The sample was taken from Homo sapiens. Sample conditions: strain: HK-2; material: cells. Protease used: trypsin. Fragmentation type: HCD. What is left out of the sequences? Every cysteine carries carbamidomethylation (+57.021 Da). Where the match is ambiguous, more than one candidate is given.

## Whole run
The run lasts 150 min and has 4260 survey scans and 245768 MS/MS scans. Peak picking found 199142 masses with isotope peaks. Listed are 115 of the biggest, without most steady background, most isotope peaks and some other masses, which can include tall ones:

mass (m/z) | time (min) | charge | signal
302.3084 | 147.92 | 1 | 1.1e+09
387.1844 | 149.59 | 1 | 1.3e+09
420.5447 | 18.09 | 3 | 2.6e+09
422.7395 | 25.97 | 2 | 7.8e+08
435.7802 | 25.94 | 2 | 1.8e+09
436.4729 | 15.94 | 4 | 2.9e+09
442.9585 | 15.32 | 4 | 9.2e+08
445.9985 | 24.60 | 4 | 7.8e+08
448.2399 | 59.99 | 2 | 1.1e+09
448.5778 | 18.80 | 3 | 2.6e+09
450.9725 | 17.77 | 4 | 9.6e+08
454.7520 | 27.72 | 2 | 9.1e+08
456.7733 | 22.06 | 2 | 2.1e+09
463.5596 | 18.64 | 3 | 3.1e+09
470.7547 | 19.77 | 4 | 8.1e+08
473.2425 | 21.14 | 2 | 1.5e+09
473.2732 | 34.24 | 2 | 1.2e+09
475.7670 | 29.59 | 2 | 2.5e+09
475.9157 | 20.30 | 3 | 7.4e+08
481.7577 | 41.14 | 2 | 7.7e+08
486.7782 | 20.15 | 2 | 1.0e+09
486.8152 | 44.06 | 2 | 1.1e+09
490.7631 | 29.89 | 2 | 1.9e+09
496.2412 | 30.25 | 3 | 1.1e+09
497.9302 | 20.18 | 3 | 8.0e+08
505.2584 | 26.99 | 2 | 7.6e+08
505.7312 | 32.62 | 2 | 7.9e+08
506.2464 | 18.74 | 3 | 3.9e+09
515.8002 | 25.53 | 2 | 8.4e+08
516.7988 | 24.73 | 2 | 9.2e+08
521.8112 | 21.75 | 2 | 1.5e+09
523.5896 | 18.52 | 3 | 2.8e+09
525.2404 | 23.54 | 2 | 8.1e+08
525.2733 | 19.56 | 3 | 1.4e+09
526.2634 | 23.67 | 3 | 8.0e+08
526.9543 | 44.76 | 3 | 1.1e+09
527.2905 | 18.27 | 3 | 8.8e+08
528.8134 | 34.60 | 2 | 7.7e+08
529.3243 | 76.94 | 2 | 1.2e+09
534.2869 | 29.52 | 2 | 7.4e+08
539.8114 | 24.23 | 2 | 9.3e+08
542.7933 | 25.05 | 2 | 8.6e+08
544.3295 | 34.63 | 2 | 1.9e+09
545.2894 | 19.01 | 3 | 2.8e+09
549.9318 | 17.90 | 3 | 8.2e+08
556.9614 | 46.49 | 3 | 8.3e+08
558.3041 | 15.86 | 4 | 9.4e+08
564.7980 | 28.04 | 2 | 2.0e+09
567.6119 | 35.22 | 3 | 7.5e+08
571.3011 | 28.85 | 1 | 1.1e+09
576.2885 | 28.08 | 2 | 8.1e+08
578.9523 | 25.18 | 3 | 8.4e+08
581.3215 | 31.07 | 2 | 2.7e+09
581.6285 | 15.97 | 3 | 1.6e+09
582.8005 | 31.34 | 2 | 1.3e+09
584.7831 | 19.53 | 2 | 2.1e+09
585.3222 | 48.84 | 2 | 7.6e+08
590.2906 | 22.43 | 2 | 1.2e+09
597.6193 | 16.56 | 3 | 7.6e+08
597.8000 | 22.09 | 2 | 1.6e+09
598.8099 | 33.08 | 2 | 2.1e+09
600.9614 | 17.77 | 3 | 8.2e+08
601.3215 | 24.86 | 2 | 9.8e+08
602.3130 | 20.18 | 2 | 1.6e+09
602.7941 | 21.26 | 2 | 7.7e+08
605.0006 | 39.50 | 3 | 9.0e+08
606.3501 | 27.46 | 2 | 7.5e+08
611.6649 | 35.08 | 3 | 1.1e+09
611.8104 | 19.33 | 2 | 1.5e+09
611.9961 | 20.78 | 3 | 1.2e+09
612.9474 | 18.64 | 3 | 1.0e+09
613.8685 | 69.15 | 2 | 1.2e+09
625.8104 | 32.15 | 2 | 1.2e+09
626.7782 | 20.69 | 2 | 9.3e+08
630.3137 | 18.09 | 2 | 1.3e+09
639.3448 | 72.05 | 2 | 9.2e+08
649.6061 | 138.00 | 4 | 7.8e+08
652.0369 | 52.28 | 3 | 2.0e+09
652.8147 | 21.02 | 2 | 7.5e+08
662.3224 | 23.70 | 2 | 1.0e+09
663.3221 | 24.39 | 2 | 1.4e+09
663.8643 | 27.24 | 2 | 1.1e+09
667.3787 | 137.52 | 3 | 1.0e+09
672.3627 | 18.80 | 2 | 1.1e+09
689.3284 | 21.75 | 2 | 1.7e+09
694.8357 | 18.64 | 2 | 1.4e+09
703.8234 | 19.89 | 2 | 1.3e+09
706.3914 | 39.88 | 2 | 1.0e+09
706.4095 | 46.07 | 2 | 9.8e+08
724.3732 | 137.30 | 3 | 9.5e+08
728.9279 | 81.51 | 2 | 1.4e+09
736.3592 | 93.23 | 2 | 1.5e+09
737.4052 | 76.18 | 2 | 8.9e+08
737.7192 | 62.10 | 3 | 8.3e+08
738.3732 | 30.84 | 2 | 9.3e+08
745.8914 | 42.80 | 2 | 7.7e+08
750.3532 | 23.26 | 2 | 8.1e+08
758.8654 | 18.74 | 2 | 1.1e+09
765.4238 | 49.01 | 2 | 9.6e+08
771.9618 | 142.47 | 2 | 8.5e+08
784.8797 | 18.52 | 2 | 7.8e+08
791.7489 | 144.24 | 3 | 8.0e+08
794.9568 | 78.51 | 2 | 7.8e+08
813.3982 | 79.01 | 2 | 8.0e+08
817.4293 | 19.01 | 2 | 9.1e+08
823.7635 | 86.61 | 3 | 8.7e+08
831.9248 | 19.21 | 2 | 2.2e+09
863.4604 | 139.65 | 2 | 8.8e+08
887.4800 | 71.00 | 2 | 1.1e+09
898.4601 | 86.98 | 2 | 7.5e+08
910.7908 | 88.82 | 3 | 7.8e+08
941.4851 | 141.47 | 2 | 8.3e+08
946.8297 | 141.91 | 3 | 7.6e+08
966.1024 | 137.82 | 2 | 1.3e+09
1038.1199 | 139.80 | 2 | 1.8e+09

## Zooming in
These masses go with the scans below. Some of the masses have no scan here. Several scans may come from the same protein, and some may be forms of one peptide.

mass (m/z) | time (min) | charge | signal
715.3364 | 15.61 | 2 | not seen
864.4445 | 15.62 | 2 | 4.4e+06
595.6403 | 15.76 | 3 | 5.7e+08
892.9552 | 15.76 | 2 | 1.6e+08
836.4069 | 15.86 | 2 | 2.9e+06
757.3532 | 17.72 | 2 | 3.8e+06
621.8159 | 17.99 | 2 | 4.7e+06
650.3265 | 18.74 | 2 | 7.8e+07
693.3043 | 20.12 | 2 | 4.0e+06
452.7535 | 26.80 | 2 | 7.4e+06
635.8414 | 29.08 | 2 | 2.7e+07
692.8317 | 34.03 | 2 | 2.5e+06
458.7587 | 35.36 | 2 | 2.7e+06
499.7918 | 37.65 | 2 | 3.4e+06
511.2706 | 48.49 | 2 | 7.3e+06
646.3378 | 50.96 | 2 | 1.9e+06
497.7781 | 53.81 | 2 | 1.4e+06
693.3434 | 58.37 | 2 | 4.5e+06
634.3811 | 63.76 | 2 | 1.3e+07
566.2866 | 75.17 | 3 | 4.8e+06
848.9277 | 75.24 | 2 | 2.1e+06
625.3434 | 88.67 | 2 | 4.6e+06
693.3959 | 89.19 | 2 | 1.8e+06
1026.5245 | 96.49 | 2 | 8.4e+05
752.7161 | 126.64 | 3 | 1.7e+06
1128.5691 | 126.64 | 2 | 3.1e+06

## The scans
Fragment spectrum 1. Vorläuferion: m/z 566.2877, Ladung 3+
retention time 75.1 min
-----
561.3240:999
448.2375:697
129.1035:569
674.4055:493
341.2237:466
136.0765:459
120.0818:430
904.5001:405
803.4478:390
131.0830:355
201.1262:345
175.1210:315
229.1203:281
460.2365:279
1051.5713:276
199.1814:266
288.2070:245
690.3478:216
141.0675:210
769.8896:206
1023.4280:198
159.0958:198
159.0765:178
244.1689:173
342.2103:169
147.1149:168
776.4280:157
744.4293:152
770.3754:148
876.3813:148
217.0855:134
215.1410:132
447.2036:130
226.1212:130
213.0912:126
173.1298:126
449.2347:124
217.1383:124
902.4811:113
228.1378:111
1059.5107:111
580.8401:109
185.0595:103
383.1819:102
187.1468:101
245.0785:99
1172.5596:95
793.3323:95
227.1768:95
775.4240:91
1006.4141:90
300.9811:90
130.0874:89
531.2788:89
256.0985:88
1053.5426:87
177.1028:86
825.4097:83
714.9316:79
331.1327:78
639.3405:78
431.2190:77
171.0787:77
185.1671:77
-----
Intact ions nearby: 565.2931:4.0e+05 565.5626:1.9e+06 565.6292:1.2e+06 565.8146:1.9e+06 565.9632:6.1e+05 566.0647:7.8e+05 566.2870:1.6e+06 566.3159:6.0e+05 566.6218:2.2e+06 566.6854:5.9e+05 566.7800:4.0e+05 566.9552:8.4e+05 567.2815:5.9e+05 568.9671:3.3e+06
Fragment ions:
F immonium	120.0818
a2	131.0830
b2-H2O	141.0675
b2	159.0765
y1	175.1210
int IL-CO	199.1814
int TD	217.0855
int IL	227.1768
int DE	245.0785
b3-H2O	256.0985
y2	288.2070
y3-NH3	431.2190
y3	448.2375
y4	561.3240
y10-NH3++	639.3405
y5	674.4055
y12++	769.8896
b7	793.3323
y6	803.4478
b8-H2O	876.3813
y7	904.5001
b9-NH3	1006.4141
b9	1023.4280
y8	1051.5713
Peptide call: GTDEDKFTEILCLR - confident, 99%
From: Annexin A3 (ANXA3, P12429)

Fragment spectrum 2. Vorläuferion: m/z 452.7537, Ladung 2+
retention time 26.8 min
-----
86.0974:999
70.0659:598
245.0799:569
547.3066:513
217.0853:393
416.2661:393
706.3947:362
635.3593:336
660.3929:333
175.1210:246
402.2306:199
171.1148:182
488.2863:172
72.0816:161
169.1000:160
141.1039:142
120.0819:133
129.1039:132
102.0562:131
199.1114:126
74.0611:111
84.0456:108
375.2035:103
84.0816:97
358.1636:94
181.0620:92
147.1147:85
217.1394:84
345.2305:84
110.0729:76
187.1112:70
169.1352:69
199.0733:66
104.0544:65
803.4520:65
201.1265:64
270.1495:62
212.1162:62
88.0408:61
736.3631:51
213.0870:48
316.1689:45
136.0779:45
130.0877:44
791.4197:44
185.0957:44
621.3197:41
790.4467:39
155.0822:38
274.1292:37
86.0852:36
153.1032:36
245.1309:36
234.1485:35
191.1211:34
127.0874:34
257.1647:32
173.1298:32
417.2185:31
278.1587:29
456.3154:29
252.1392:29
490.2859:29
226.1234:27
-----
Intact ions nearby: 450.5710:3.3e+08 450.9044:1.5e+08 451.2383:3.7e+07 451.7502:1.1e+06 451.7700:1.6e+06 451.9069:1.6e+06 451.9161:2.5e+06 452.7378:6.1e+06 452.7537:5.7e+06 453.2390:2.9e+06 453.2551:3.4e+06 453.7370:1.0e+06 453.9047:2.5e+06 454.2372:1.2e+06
Fragment ions:
P immonium	70.0659
a1	74.0611
E-H2O immonium	84.0456
L/I immonium	86.0974
E immonium	102.0562
F immonium	120.0819
int PA-CO	141.1039
int PA	169.1000
a2	171.1148
y1	175.1210
b2	199.1114
b3-H2O	252.1392
b3	270.1495
int PAF	316.1689
y3	375.2035
y7++	402.2306
b4	417.2185
y4	488.2863
y5	635.3593
y6	706.3947
y7	803.4520
Peptide call: TPAFLAER - confident, 99%
From: Annexin A3 (ANXA3, P12429)

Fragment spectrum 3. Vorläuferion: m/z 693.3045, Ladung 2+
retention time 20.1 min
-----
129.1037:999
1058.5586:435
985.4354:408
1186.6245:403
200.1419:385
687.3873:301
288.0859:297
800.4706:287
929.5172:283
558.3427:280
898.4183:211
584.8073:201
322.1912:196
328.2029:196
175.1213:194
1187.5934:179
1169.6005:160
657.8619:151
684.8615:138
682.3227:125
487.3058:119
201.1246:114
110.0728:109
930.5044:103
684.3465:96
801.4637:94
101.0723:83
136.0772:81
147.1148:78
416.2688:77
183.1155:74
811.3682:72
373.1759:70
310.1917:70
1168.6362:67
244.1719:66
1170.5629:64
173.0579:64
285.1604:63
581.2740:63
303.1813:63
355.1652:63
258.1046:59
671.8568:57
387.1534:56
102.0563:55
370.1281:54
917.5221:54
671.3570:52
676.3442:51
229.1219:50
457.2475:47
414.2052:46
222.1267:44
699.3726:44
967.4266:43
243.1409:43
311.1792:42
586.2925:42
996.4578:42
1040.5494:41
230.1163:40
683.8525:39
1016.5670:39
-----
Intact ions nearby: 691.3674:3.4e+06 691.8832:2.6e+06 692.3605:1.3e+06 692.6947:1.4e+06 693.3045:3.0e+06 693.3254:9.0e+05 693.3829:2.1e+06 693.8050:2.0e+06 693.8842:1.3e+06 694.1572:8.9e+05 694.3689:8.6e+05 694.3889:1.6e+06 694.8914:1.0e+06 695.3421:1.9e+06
Fragment ions:
E immonium	102.0563
b2	173.0579
y1	175.1213
b3	288.0859
y2	322.1912
y5	581.2740
y6	682.3227
y7	811.3682
y9-H2O	967.4266
y9	985.4354
Peptide call: GDDISSETSGDFR - confident, 99%
From: Annexin A3 (ANXA3, P12429)

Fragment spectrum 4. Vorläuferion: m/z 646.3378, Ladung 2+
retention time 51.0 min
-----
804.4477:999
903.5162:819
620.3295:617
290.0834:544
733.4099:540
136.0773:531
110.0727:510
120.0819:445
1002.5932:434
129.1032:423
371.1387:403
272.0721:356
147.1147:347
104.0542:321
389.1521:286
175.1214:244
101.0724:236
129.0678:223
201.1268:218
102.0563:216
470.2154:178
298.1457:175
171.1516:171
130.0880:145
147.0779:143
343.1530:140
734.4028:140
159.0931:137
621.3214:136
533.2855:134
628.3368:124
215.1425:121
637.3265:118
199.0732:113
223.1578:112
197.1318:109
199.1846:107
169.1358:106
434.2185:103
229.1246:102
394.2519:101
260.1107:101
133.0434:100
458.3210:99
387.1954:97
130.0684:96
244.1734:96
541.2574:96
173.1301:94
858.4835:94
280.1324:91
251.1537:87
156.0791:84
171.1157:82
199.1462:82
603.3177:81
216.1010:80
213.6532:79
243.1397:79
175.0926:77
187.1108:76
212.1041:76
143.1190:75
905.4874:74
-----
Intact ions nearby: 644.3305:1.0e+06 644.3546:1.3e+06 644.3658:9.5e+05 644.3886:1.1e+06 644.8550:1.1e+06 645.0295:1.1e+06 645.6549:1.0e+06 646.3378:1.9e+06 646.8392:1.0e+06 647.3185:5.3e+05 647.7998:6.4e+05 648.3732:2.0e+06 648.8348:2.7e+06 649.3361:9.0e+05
Fragment ions:
a1	102.0563
C(cam) immonium	133.0434
int VA-CO	143.1190
int VA	171.1157
int VV-CO	171.1516
int LS-CO	173.1301
y1	175.1214
int SV	187.1108
int VV	199.1462
int LS	201.1268
int CV	260.1107
b2-H2O	272.0721
b2	290.0834
b3-H2O	371.1387
b3	389.1521
y3	434.2185
b4-H2O	470.2154
y4	533.2855
b5-H2O	541.2574
y5	620.3295
prec-H2O++	637.3265
y6	733.4099
y7	804.4477
y8	903.5162
y9	1002.5932
Peptide call: ECVVALSVVCR - confident, 99%
From: Lysophosphatidylcholine acyltransferase 1 (LPCAT1, Q8NF37)

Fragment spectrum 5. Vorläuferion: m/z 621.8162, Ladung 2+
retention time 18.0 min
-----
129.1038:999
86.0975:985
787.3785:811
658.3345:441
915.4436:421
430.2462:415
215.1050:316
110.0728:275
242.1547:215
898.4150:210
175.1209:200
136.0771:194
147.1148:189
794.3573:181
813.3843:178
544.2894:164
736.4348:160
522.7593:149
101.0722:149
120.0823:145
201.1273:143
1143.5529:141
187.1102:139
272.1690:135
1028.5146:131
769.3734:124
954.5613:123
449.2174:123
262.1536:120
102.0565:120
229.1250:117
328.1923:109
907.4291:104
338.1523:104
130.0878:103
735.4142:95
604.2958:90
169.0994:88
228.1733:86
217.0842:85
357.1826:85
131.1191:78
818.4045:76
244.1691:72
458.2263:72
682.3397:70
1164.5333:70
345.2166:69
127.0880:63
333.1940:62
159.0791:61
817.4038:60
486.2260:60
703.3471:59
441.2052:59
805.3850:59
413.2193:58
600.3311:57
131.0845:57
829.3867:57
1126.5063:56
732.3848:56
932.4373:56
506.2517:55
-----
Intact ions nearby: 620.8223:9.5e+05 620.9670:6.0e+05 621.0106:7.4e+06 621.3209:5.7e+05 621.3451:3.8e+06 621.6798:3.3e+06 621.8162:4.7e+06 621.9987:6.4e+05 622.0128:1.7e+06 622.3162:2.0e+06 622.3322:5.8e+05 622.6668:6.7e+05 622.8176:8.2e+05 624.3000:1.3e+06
Fragment ions:
L/I immonium	86.0975
Q immonium	101.0722
E immonium	102.0565
int AS-CO	131.0845
int AS	159.0791
int PA	169.0994
y1	175.1209
a2	187.1102
b2	215.1050
int LQ	242.1547
y2	262.1536
b3	328.1923
y3	333.1940
int DLQ	357.1826
y4-NH3	413.2193
y4	430.2462
y8-H2O++	449.2174
y8++	458.2263
int DLQE	486.2260
y9-NH3++	506.2517
y5	544.2894
y6	658.3345
y7-H2O	769.3734
y7	787.3785
b7	813.3843
y8-NH3	898.4150
y8	915.4436
y9	1028.5146
y10	1143.5529
Peptide call: VDLQENNPASR - confident, 99%
From: Ras-related protein Rab-5C (RAB5C, P51148)

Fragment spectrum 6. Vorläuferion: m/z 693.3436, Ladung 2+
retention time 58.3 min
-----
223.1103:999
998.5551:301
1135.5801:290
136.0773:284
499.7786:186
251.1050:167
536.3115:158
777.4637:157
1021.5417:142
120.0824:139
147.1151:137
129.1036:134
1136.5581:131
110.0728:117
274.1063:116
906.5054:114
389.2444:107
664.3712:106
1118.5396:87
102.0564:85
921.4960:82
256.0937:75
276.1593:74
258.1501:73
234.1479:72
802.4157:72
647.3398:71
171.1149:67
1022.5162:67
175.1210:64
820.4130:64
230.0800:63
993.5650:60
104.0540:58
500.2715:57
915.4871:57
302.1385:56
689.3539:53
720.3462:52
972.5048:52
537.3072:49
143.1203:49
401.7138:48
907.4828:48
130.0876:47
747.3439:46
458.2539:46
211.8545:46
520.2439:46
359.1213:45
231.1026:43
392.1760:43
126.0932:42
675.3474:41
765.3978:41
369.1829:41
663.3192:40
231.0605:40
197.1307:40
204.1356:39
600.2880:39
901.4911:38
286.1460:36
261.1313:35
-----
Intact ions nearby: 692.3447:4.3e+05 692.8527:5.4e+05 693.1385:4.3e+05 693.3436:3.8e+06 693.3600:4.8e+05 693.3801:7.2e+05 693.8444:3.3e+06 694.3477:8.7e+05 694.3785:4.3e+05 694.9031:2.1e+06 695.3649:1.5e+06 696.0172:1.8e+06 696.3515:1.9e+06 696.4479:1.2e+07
Fragment ions:
E immonium	102.0564
F immonium	120.0824
y1-H2O	129.1036
y1-NH3	130.0876
Y immonium	136.0773
y1	147.1151
a2	223.1103
int ND	230.0800
b2	251.1050
y2-H2O	258.1501
y2	276.1593
y3	389.2444
y4	536.3115
y5	664.3712
y6	777.4637
y7	906.5054
y8	1021.5417
y9-NH3	1118.5396
y9	1135.5801
Peptide call: SYNDELQFLEK - confident, 99%
From: RNA-splicing ligase RtcB homolog (RTCB, Q9Y3I0)

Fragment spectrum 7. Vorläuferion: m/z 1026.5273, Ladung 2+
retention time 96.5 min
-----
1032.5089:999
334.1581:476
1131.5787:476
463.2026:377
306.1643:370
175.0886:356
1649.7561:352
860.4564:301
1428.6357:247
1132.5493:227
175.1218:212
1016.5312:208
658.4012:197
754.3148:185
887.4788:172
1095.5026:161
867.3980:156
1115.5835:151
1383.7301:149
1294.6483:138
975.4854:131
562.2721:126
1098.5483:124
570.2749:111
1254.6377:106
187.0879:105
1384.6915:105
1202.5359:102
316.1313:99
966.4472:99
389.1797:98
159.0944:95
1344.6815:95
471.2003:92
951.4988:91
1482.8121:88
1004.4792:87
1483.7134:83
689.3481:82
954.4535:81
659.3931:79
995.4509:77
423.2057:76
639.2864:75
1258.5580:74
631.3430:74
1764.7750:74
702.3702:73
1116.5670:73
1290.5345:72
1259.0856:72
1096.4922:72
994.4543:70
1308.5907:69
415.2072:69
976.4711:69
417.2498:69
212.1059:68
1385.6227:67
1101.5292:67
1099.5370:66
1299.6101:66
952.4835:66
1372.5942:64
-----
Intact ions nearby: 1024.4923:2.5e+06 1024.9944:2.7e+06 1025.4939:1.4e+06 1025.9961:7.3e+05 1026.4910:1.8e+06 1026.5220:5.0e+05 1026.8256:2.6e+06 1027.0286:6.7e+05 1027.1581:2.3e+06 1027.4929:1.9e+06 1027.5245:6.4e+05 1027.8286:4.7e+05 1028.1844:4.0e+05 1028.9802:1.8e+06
Fragment ions:
b5	570.2749
y6	689.3481
b9	954.4535
y9	1098.5483
b10	1101.5292
y11	1254.6377
Peptide call: VPNMQVEGVFYVNDALEK - unlikely, 25%
From: RNA-splicing ligase RtcB homolog (RTCB, Q9Y3I0), if the peptide is right

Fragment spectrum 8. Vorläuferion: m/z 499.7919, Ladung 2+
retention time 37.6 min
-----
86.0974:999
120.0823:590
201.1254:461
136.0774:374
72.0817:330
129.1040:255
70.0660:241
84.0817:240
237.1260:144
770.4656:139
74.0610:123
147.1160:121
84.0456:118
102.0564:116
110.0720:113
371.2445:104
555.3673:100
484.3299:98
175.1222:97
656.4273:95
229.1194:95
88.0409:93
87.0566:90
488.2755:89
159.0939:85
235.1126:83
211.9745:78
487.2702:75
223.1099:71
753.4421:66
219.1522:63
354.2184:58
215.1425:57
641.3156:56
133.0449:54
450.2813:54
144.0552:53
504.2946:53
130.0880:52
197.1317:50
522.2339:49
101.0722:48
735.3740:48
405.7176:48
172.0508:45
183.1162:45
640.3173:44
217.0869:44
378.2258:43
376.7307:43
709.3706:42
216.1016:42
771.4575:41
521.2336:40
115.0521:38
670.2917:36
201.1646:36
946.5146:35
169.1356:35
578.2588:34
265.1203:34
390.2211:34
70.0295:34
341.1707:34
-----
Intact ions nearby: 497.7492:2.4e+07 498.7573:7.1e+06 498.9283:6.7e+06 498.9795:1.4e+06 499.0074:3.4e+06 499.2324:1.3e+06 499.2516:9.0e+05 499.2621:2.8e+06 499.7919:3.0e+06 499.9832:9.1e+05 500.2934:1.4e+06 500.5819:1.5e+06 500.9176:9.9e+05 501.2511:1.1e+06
Fragment ions:
P immonium	70.0660
V immonium	72.0817
T immonium	74.0610
L/I immonium	86.0974
N immonium	87.0566
a1	88.0409
y1	175.1222
a2	201.1254
b2	229.1194
y3-NH3	354.2184
y3	371.2445
y7-H2O++	376.7307
y4	484.3299
y5	555.3673
y6	656.4273
y7-NH3	753.4421
y7	770.4656
Peptide call: DLNTALPVR - likely, 75%
From: Methyl-CpG-binding domain protein 3 (MBD3, O95983), if the peptide is right

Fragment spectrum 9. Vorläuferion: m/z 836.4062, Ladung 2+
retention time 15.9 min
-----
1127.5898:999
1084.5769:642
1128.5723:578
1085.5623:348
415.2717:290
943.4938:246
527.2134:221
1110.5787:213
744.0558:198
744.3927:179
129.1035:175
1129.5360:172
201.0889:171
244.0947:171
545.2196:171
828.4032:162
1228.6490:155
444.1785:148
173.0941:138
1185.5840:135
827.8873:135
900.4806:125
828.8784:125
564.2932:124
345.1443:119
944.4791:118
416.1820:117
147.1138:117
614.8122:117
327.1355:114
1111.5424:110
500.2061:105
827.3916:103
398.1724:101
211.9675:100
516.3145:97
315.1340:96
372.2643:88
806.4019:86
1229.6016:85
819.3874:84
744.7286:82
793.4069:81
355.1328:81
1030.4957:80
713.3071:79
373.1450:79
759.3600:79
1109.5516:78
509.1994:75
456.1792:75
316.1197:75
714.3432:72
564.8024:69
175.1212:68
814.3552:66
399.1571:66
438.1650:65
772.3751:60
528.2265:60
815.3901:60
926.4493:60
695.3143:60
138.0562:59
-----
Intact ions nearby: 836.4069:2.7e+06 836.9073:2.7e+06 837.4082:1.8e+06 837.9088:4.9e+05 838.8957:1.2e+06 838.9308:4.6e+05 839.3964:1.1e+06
Fragment ions:
y1-H2O	129.1035
y1	147.1138
a2	173.0941
b2	201.0889
int DGA	244.0947
b3	316.1197
a4	345.1443
b4-H2O	355.1328
b4	373.1450
y3	415.2717
a5	416.1820
b5	444.1785
y4	516.3145
b6-H2O	527.2134
b6	545.2196
y10++	564.2932
y11++	614.8122
prec-H2O++	827.3916
prec-NH3++	827.8873
y8-NH3	926.4493
y8	943.4938
y10-H2O	1109.5516
y10	1127.5898
y11	1228.6490
Peptide call: AEDGATPSPSNETPK(carb)K - probable, 85%
From: Myristoylated alanine-rich C-kinase substrate (MARCKS, P29966)

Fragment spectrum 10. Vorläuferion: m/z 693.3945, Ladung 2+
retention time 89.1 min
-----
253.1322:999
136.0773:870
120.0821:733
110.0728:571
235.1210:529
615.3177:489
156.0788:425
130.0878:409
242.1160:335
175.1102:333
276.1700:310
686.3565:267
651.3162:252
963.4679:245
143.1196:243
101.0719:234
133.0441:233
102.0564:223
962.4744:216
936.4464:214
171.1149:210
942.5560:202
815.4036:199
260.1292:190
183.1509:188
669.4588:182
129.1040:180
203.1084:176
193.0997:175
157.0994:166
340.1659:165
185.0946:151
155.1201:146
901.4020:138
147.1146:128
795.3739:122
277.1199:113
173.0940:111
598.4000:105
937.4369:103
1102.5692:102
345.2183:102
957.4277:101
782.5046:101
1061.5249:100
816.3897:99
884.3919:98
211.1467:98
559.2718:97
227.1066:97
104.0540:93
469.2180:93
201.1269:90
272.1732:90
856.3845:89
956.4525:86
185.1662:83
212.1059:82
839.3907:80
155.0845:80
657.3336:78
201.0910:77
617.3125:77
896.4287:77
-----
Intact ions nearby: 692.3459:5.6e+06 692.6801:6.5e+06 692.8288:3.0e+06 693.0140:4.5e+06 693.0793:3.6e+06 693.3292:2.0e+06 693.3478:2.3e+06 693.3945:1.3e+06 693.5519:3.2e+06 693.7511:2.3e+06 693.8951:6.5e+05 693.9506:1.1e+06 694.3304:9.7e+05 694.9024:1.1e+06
Fragment ions:
y1-H2O	129.1040
y1-NH3	130.0878
C(cam) immonium	133.0441
a2	143.1196
y1	147.1146
b2	171.1149
y2-NH3	201.1269
y6	598.4000
y9	942.5560
Peptide call: IGLCCIAPVLAAK - likely, 80%
From: Glutamine amidotransferase-like class 1 domain-containing protein 3, mitochondrial (GATD3, P0DPI2), if the peptide is right

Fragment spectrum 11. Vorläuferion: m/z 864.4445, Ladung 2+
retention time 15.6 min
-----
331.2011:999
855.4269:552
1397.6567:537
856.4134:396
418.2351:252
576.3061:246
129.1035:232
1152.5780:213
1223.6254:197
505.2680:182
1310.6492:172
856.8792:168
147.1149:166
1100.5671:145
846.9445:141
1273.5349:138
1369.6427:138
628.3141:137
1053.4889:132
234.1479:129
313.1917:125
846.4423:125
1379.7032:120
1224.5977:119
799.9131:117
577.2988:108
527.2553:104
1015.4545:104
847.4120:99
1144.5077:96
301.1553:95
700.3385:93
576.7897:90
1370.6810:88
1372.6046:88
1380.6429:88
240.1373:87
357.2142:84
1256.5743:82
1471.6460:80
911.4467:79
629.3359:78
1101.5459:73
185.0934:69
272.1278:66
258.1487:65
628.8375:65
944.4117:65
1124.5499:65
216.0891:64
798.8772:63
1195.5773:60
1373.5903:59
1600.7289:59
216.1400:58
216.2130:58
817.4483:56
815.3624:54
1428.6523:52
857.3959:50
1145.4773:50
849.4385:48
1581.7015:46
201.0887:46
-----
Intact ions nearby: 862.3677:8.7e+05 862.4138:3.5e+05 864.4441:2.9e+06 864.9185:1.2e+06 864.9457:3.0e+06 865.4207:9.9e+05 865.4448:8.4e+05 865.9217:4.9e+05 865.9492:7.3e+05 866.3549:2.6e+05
Fragment ions:
y1-H2O	129.1035
y1	147.1149
int SP	185.0934
b2	201.0887
y2-H2O	216.1400
y2	234.1479
int VAS-H2O	240.1373
int VAS	258.1487
b3	272.1278
y3-H2O	313.1917
y3	331.2011
y4	418.2351
y5	505.2680
b11++	527.2553
y6	576.3061
b12++	576.7897
b6	628.3141
y13++	628.8375
y13++ isotope	629.3359
y17++	799.9131
y9	817.4483
prec-H2O++	855.4269
b9	911.4467
b11	1053.4889
y12	1100.5671
b12	1152.5780
b13	1223.6254
b14	1310.6492
b15-NH3	1380.6429
b15	1397.6567
Peptide call: EAAAERPGEAAVASSPSK - confident, 99%
From: Myristoylated alanine-rich C-kinase substrate (MARCKS, P29966)

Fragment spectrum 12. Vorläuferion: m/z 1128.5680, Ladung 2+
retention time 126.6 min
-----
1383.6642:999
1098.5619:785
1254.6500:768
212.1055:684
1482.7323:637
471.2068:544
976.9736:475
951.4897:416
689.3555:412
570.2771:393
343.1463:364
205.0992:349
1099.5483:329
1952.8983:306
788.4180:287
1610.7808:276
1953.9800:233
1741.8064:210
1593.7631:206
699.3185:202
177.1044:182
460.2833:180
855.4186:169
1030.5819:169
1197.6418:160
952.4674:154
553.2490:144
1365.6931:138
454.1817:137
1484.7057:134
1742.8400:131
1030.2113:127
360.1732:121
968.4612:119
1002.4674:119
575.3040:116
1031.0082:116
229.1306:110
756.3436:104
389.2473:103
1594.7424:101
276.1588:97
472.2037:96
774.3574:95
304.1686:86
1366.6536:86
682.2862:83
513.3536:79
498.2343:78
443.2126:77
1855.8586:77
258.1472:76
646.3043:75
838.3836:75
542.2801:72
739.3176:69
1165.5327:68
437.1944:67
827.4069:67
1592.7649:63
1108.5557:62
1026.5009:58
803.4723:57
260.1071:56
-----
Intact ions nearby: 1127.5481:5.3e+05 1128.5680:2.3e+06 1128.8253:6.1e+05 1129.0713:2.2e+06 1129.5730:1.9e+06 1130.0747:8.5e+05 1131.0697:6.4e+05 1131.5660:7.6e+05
Fragment ions:
a2	177.1044
b2	205.0992
int PN	212.1055
y2-H2O	258.1472
int MQ	260.1071
y2	276.1588
b3	304.1686
int PNM	343.1463
y4	460.2833
int PNMQ	471.2068
b5-NH3	498.2343
y5	575.3040
b6	646.3043
y6	689.3555
int PNMQVE	699.3185
b7-H2O	756.3436
b7	774.3574
y7	788.4180
b8-H2O	855.4186
y8	951.4897
y17-NH3++	968.4612
y17++	976.9736
b9	1002.4674
y18++	1026.5009
y9	1098.5619
y11	1254.6500
y12-H2O	1365.6931
y12-NH3	1366.6536
y12	1383.6642
y13	1482.7323
y14-H2O	1592.7649
y14-NH3	1593.7631
y14	1610.7808
y16	1855.8586
Peptide call: GFVPNMQVEGVFYVNDALEK - confident, 99%
From: RNA-splicing ligase RtcB homolog (RTCB, Q9Y3I0)

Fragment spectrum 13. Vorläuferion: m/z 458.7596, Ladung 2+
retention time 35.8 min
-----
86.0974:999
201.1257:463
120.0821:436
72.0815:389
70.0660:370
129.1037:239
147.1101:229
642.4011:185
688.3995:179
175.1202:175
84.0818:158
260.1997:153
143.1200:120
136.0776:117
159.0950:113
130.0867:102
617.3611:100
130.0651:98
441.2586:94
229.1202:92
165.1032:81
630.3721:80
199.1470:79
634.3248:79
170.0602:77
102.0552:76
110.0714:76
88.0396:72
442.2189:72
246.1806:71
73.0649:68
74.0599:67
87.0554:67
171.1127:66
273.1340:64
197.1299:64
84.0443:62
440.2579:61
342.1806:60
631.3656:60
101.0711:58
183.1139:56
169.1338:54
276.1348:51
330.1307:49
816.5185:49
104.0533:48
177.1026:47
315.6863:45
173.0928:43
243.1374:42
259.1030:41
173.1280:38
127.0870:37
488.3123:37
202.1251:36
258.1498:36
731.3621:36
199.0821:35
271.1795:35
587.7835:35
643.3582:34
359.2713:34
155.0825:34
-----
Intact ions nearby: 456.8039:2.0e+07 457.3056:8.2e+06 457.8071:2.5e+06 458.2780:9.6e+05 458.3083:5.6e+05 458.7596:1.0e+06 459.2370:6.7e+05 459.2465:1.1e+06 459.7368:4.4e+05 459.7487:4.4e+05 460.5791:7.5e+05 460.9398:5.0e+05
Fragment ions:
V immonium	72.0815
E-H2O immonium	84.0443
K-NH3 immonium	84.0818
L/I immonium	86.0974
a1	88.0396
E immonium	102.0552
y1-H2O	129.1037
y1-NH3	130.0867
y1	147.1101
a2	201.1257
b2	229.1202
y2	246.1806
int AEE	330.1307
y3	359.2713
y4	488.3123
y5	617.3611
y6	688.3995
Peptide call: DIAEELVK - probable, 85%
From: Methyl-CpG-binding domain protein 3 (MBD3, O95983)

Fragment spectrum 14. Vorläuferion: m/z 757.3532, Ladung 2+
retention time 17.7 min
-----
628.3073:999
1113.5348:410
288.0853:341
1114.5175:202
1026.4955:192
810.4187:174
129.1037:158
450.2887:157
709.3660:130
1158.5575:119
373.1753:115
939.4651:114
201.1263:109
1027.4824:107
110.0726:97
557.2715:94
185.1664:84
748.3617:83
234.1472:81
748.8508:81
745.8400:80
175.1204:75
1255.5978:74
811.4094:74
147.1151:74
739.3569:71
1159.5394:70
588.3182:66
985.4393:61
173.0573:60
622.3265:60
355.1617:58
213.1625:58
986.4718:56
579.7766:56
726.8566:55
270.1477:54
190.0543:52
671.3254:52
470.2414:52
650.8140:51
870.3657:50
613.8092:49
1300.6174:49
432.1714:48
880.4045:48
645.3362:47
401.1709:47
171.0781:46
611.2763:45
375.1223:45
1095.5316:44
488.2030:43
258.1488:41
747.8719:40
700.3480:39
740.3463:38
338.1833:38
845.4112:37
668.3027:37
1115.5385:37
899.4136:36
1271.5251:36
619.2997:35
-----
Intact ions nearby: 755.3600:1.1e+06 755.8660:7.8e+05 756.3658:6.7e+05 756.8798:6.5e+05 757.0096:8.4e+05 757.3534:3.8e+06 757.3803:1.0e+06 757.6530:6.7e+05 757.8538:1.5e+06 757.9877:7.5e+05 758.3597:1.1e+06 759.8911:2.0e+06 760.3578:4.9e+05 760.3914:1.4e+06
Against scan 3, this peptide measures about 128.10 Da heavier. Shared peaks include that scan's b2 and b3. Moved by the same mass: that scan's y2 to 450.2887 (y3 here), y5 to 709.3660 (y6 here), y6 to 810.4187 (y7 here), y7 to 939.4651 (y8 here), y9 to 1113.5348 (y10 here).
Fragment ions:
y1-H2O	129.1037
y1	147.1151
b2	173.0573
b3	288.0853
a4	373.1753
b4	401.1709
y3	450.2887
y8++	470.2414
b5	488.2030
y10++	557.2715
y11++	613.8092
y12++	671.3254
y6	709.3660
y7	810.4187
y8	939.4651
y9	1026.4955
y10-H2O	1095.5316
y10	1113.5348
Peptide call: GDDISSETSGDFRK - confident, 99%
From: Annexin A3 (ANXA3, P12429)

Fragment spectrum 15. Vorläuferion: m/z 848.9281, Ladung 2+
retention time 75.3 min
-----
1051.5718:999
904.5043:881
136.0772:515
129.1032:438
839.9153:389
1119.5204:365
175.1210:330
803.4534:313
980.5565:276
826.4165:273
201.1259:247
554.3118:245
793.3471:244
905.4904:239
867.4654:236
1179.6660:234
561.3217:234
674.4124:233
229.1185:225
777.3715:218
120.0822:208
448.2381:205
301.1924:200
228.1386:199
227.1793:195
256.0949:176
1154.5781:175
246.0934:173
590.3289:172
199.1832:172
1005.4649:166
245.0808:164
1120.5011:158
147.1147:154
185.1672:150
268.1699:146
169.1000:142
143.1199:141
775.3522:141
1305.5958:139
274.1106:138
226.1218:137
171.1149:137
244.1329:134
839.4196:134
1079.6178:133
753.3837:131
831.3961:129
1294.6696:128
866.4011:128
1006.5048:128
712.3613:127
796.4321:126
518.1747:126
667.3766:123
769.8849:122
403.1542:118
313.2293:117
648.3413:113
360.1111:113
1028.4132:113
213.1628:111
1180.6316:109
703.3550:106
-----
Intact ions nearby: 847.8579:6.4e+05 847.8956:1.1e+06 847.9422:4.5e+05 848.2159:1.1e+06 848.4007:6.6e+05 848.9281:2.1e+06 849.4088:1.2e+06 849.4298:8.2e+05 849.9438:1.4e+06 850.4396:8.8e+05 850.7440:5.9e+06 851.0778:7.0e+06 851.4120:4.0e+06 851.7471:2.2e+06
Same neutral mass as scan 1, in a different charge state and at about the same time. Shared peaks include scan 1's y1, y3, y4, y5, y6, y7, y8 and y12++.
Fragment ions:
F immonium	120.0822
y1	175.1210
b3-H2O	256.0949
b3	274.1106
b4	403.1542
y3	448.2381
b5	518.1747
y4	561.3217
y9++	590.3289
y5	674.4124
y11-H2O++	703.3550
y11++	712.3613
y12++	769.8849
b7	793.3471
y6	803.4534
prec-H2O++	839.9153
y7	904.5043
y8	1051.5718
y9	1179.6660
y10	1294.6696
Peptide call: GTDEDKFTEILCLR - confident, 99%
From: Annexin A3 (ANXA3, P12429)

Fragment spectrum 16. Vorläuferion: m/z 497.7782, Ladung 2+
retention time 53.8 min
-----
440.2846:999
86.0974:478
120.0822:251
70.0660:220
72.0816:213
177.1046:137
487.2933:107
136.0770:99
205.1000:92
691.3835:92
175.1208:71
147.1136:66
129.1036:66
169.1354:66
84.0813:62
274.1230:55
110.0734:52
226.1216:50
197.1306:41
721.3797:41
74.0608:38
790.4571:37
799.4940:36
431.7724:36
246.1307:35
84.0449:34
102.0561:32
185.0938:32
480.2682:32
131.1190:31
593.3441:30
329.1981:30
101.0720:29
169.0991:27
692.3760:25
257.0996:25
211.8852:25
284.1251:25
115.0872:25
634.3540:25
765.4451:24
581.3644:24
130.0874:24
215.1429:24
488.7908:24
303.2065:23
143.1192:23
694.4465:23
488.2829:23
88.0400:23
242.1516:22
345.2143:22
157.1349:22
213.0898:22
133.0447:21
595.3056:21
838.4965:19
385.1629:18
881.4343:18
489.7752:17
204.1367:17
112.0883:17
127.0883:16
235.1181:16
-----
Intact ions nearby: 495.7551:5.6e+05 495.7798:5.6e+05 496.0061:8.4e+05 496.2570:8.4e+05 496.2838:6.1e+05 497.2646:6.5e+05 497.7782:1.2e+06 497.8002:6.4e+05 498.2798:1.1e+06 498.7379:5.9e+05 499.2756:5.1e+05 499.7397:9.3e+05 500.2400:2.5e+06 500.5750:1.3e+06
Fragment ions:
P immonium	70.0660
V immonium	72.0816
K-NH3 immonium	84.0813
F immonium	120.0822
y1-H2O	129.1036
y1-NH3	130.0874
y1	147.1136
a2	177.1046
y2	204.1367
b2	205.1000
y3	303.2065
y5	487.2933
y6	634.3540
y7	691.3835
y8	790.4571
Peptide call: GFVGFPSVGK - probable, 90%
From: Developmentally-regulated GTP-binding protein 1 (DRG1, Q9Y295)

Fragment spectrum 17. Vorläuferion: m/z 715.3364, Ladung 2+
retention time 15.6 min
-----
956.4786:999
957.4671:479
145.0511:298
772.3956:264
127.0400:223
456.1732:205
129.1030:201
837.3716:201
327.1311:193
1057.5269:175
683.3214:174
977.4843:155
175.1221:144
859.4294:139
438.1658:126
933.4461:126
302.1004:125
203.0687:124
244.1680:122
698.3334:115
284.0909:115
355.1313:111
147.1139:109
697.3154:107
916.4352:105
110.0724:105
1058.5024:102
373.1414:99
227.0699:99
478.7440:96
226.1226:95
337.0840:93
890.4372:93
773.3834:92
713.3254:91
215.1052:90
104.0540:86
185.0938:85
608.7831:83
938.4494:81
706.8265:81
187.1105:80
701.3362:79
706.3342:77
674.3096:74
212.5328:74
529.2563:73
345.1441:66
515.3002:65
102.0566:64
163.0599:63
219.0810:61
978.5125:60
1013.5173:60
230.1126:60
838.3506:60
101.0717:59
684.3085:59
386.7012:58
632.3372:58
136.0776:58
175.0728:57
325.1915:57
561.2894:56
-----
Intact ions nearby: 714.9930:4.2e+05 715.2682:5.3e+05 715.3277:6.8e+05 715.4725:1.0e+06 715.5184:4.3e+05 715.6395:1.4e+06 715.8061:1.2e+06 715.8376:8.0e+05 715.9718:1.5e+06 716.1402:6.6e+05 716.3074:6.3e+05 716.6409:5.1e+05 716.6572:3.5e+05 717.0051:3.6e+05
Fragment ions:
a1	102.0566
y1-H2O	129.1030
y1	147.1139
b2-H2O	227.0699
y2	244.1680
b3-H2O	284.0909
b3	302.1004
a4	345.1441
b4-H2O	355.1313
b4	373.1414
y7++	386.7012
b5-H2O	456.1732
y9++	478.7440
y10++	529.2563
prec-H2O++	706.3342
prec-NH3++	706.8265
y7	772.3956
y8	859.4294
y9-H2O	938.4494
y9	956.4786
y10	1057.5269
Peptide call: EDGATPSPSNETPK - confident, 99%
From: Myristoylated alanine-rich C-kinase substrate (MARCKS, P29966)

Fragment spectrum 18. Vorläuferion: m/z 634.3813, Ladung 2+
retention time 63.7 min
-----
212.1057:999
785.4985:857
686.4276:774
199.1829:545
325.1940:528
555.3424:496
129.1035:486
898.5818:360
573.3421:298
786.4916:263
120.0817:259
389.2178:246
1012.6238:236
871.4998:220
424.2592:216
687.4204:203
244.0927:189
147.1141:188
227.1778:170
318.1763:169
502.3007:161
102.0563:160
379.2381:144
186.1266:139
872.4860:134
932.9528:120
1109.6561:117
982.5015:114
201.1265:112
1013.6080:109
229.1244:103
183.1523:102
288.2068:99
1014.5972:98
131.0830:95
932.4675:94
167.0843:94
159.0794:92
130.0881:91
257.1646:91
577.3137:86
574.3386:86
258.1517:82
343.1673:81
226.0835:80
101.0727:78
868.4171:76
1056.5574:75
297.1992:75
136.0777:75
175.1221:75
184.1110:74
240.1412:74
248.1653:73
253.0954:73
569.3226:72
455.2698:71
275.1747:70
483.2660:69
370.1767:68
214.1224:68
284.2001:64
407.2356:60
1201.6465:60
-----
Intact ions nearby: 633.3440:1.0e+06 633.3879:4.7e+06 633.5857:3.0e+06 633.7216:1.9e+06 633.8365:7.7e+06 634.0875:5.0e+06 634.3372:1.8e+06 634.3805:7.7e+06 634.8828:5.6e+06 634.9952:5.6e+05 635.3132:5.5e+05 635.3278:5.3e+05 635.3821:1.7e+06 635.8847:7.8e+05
Fragment ions:
y1-H2O	129.1035
y1-NH3	130.0881
a2	131.0830
y1	147.1141
b2	159.0794
int VIA	284.2001
y3	318.1763
b4	370.1767
y4	389.2178
int PNIV	424.2592
b5	483.2660
y5	502.3007
y11++	555.3424
y6	573.3421
y7	686.4276
y8	785.4985
y9	898.5818
y10	1012.6238
Peptide call: ASPNIVIALAGNK - confident, 99%
From: Ras-related protein Rab-5C (RAB5C, P51148)

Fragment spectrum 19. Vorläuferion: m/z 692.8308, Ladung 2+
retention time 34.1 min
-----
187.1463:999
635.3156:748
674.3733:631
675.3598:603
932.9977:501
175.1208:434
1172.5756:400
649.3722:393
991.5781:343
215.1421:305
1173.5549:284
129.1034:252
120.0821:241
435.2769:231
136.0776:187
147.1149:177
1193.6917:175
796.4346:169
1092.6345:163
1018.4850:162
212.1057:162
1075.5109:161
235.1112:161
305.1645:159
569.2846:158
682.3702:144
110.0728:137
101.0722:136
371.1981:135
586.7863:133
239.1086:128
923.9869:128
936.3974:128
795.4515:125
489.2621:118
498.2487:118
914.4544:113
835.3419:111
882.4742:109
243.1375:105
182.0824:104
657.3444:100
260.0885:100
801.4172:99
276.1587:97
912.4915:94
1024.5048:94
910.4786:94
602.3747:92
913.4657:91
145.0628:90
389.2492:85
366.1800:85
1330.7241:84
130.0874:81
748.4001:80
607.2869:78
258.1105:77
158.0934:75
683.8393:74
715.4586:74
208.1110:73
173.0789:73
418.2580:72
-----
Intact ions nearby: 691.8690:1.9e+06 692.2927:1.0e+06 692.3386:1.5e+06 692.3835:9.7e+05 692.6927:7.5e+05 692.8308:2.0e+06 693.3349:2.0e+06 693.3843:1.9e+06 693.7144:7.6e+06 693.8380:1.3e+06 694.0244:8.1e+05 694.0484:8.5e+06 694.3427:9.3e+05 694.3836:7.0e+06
Fragment ions:
F immonium	120.0821
y1-H2O	129.1034
y1-NH3	130.0874
Y immonium	136.0776
b2	145.0628
y1	147.1149
b3	260.0885
y2	276.1587
y6	796.4346
y7	910.4786
Peptide call: SGDTNNFPYLEK - probable, 90%
From: N-acetylneuraminate-9-phosphate synthase (NANS, Q9NR45)

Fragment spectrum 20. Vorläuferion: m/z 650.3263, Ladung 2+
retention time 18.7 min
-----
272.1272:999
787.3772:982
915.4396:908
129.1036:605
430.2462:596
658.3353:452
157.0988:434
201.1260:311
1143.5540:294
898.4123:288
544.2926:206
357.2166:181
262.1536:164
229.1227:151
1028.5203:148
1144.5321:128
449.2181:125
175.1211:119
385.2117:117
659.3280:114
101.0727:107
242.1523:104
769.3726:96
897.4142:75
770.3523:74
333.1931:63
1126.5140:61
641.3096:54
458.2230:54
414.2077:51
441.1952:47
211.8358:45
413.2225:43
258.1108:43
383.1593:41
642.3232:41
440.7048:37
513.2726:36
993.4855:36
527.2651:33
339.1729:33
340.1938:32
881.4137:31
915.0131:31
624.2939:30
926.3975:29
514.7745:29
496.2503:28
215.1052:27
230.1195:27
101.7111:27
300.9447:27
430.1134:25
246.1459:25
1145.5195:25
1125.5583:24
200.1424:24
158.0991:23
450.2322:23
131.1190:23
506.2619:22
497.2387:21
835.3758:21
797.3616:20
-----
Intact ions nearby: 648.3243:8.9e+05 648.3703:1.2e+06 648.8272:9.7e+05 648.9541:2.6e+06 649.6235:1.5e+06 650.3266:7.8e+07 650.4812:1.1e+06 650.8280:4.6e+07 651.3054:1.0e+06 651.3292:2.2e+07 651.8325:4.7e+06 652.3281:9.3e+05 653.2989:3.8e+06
Compared with scan 5, the neutral mass is about 57.02 Da heavier. Shared peaks include that scan's y4, y5, y6, y7, y8, y8++, y9 and y10. Moved by the same mass: that scan's b2 to 272.1272 (b3 here), b3 to 385.2117 (b4 here).
Fragment ions:
Q immonium	101.0727
a2	129.1036
b2	157.0988
y1	175.1211
int DL-CO	201.1260
int VD	215.1052
int DL	229.1227
int LQ	242.1523
int QE	258.1108
y2	262.1536
b3	272.1272
y3	333.1931
a4	357.2166
b4	385.2117
y4-NH3	413.2225
y4	430.2462
y8-H2O++	449.2181
y8++	458.2230
b5-NH3	496.2503
b5	513.2726
y5-NH3	527.2651
y5	544.2926
b6	642.3232
y6	658.3353
y7-H2O	769.3726
y7-NH3	770.3523
y7	787.3772
y8-NH3	898.4123
y8	915.4396
y9	1028.5203
y10	1143.5540
Peptide call: GVDLQENNPASR - confident, 99%
From: Ras-related protein Rab-5C (RAB5C, P51148)

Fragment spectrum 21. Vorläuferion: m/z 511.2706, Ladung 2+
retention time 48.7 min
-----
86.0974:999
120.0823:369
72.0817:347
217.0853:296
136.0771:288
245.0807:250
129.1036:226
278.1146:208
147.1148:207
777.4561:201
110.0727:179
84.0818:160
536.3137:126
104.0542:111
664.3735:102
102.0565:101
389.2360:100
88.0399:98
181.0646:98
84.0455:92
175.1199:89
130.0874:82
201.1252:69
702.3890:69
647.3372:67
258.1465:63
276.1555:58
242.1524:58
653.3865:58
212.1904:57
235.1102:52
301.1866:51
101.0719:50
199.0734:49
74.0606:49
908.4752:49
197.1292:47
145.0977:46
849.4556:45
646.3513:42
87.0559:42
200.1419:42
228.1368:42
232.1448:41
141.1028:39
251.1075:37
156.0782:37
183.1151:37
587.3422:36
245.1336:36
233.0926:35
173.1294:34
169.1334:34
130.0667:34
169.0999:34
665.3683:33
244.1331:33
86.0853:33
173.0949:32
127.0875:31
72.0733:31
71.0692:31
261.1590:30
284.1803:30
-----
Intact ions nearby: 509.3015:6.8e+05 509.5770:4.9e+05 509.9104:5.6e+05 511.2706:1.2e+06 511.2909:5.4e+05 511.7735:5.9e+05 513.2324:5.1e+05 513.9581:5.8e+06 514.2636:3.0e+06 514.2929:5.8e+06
Relative to scan 6, this peptide measures about 364.15 Da lighter. Shared peaks include that scan's y1, y2, y3, y4, y5 and y6.
Fragment ions:
E-H2O immonium	84.0455
K-NH3 immonium	84.0818
L/I immonium	86.0974
a1	88.0399
Q immonium	101.0719
E immonium	102.0565
F immonium	120.0823
y1-H2O	129.1036
y1-NH3	130.0874
y1	147.1148
a2	217.0853
int LQ	242.1524
b2	245.0807
y2-H2O	258.1465
y2	276.1555
y3	389.2360
y4	536.3137
y5-H2O	646.3513
y5-NH3	647.3372
y5	664.3735
y6	777.4561
Peptide call: DELQFLEK - confident, 99%
From: RNA-splicing ligase RtcB homolog (RTCB, Q9Y3I0)

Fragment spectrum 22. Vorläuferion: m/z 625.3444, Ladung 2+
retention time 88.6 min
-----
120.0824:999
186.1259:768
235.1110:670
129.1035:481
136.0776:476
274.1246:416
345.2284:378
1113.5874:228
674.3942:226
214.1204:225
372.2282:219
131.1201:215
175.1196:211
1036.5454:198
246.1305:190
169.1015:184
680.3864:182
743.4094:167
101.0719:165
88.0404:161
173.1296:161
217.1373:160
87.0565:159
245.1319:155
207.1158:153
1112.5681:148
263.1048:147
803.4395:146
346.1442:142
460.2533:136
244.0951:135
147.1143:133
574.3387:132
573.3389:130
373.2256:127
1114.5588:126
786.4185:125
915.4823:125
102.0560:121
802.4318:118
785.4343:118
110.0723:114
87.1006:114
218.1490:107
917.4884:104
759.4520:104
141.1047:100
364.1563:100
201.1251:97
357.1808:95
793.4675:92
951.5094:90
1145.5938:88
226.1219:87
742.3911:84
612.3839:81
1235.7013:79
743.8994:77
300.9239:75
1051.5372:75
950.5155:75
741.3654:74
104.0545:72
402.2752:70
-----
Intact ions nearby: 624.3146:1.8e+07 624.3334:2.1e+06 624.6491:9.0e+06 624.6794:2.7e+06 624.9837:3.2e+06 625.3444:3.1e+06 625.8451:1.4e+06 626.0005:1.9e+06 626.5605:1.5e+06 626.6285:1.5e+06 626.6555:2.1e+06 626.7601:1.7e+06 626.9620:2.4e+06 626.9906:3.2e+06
Fragment ions:
a1	87.0565
E immonium	102.0560
M immonium	104.0545
F immonium	120.0824
y1-H2O	129.1035
y1	147.1143
a2	186.1259
y2-NH3	201.1251
b2	214.1204
y2	218.1490
int NEI	357.1808
y4	402.2752
y6	680.3864
y7	793.4675
Peptide call: NVNEIFMAIAK - probable, 85%
From: Ras-related protein Rab-5C (RAB5C, P51148) (or a close relative)

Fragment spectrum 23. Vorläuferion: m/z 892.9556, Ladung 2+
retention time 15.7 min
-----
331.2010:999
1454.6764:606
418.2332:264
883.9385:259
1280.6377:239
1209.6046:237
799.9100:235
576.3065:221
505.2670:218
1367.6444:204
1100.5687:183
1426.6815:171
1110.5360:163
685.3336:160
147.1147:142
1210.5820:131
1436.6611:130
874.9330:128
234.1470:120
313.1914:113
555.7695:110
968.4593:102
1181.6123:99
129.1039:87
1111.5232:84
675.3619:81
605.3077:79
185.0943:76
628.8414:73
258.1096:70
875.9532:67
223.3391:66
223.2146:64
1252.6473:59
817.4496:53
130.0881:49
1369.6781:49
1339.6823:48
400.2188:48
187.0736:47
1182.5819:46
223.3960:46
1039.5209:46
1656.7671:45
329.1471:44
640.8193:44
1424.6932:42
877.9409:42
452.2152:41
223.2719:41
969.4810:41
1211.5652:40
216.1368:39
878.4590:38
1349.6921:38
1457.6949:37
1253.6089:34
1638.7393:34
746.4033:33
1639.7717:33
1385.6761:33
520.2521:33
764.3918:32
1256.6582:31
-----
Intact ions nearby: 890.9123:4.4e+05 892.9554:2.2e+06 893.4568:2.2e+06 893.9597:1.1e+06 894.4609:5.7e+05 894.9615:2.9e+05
Against scan 11, the neutral mass is about 57.02 Da heavier. Shared peaks include scan 11's y3, y4, y5, y6, y9, y12, y13++ and y17++. Shifted by that mass: scan 11's b2 to 258.1096 (b3 here), b3 to 329.1471 (b4 here), b6 to 685.3336 (b7 here), b9 to 968.4593 (b10 here), b11 to 1110.5360 (b12 here).
Fragment ions:
y1-H2O	129.1039
y1-NH3	130.0881
y1	147.1147
int SP	185.0943
b2	187.0736
y2-H2O	216.1368
y2	234.1470
b3	258.1096
y3-H2O	313.1914
b4	329.1471
y3	331.2010
y4-H2O	400.2188
y4	418.2332
y5	505.2670
b11++	520.2521
b12++	555.7695
y6	576.3065
b13++	605.3077
y13++	628.8414
b14++	640.8193
y7	675.3619
b7	685.3336
y8	746.4033
y16++	764.3918
y17++	799.9100
y9	817.4496
prec-H2O++	883.9385
b10	968.4593
y12	1100.5687
b12	1110.5360
b13	1209.6046
a14	1252.6473
y13	1256.6582
b14	1280.6377
b15	1367.6444
y14	1385.6761
b16-H2O	1436.6611
b16	1454.6764
b18	1638.7393
Peptide call: GEAAAERPGEAAVASSPSK - confident, 99%
From: Myristoylated alanine-rich C-kinase substrate (MARCKS, P29966)

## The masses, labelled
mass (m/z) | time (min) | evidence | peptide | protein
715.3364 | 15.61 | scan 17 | EDGATPSPSNETPK | MARCKS
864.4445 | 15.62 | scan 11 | EAAAERPGEAAVASSPSK | MARCKS
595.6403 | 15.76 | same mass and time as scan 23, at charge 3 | GEAAAERPGEAAVASSPSK | MARCKS
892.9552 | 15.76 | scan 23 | GEAAAERPGEAAVASSPSK | MARCKS
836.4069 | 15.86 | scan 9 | AEDGATPSPSNETPK(carb)K | MARCKS
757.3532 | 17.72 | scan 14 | GDDISSETSGDFRK | ANXA3
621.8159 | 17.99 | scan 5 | VDLQENNPASR | RAB5C
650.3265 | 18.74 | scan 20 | GVDLQENNPASR | RAB5C
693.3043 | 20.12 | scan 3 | GDDISSETSGDFR | ANXA3
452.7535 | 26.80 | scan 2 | TPAFLAER | ANXA3
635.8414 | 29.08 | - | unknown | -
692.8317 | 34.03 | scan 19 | SGDTNNFPYLEK | NANS
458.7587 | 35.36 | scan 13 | DIAEELVK | MBD3
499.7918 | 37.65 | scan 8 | DLNTALPVR (uncertain) | MBD3, if the peptide is right
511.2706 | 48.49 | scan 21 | DELQFLEK | RTCB
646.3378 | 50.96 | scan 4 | ECVVALSVVCR | LPCAT1
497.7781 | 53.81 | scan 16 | GFVGFPSVGK | DRG1
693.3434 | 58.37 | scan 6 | SYNDELQFLEK | RTCB
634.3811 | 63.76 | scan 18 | ASPNIVIALAGNK | RAB5C
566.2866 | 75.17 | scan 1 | GTDEDKFTEILCLR | ANXA3
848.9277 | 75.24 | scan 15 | GTDEDKFTEILCLR | ANXA3
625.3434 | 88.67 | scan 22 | NVNEIFMAIAK | RAB5C (or a close relative)
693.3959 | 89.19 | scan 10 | IGLCCIAPVLAAK (uncertain) | GATD3, if the peptide is right
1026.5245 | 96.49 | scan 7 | VPNMQVEGVFYVNDALEK (only a guess) | RTCB, if the peptide is right
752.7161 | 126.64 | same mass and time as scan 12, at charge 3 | GFVPNMQVEGVFYVNDALEK | RTCB
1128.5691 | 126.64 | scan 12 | GFVPNMQVEGVFYVNDALEK | RTCB

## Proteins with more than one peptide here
- Scans 1, 2, 3, 14 and 15: 4 peptides of Annexin A3 (ANXA3, P12429). These scans cover residues 141-154, 191-204 and 250-257 of its 323 residues.
- Scans 5, 18, 20 and 22: 4 peptides of Ras-related protein Rab-5C (RAB5C, P51148). These scans cover residues 123-135, 170-180 and 199-210 of its 216 residues. 1 of the peptides could also come from a close relative.
- Scans 6, 12 and 21: 3 peptides of RNA-splicing ligase RtcB homolog (RTCB, Q9Y3I0). These scans cover residues 4-14 and 25-44 of its 505 residues. Scan 7 may belong here too.
- Scans 9, 11, 17 and 23: 4 peptides of Myristoylated alanine-rich C-kinase substrate (MARCKS, P29966). These scans cover residues 12-30 and 138-153 of its 332 residues.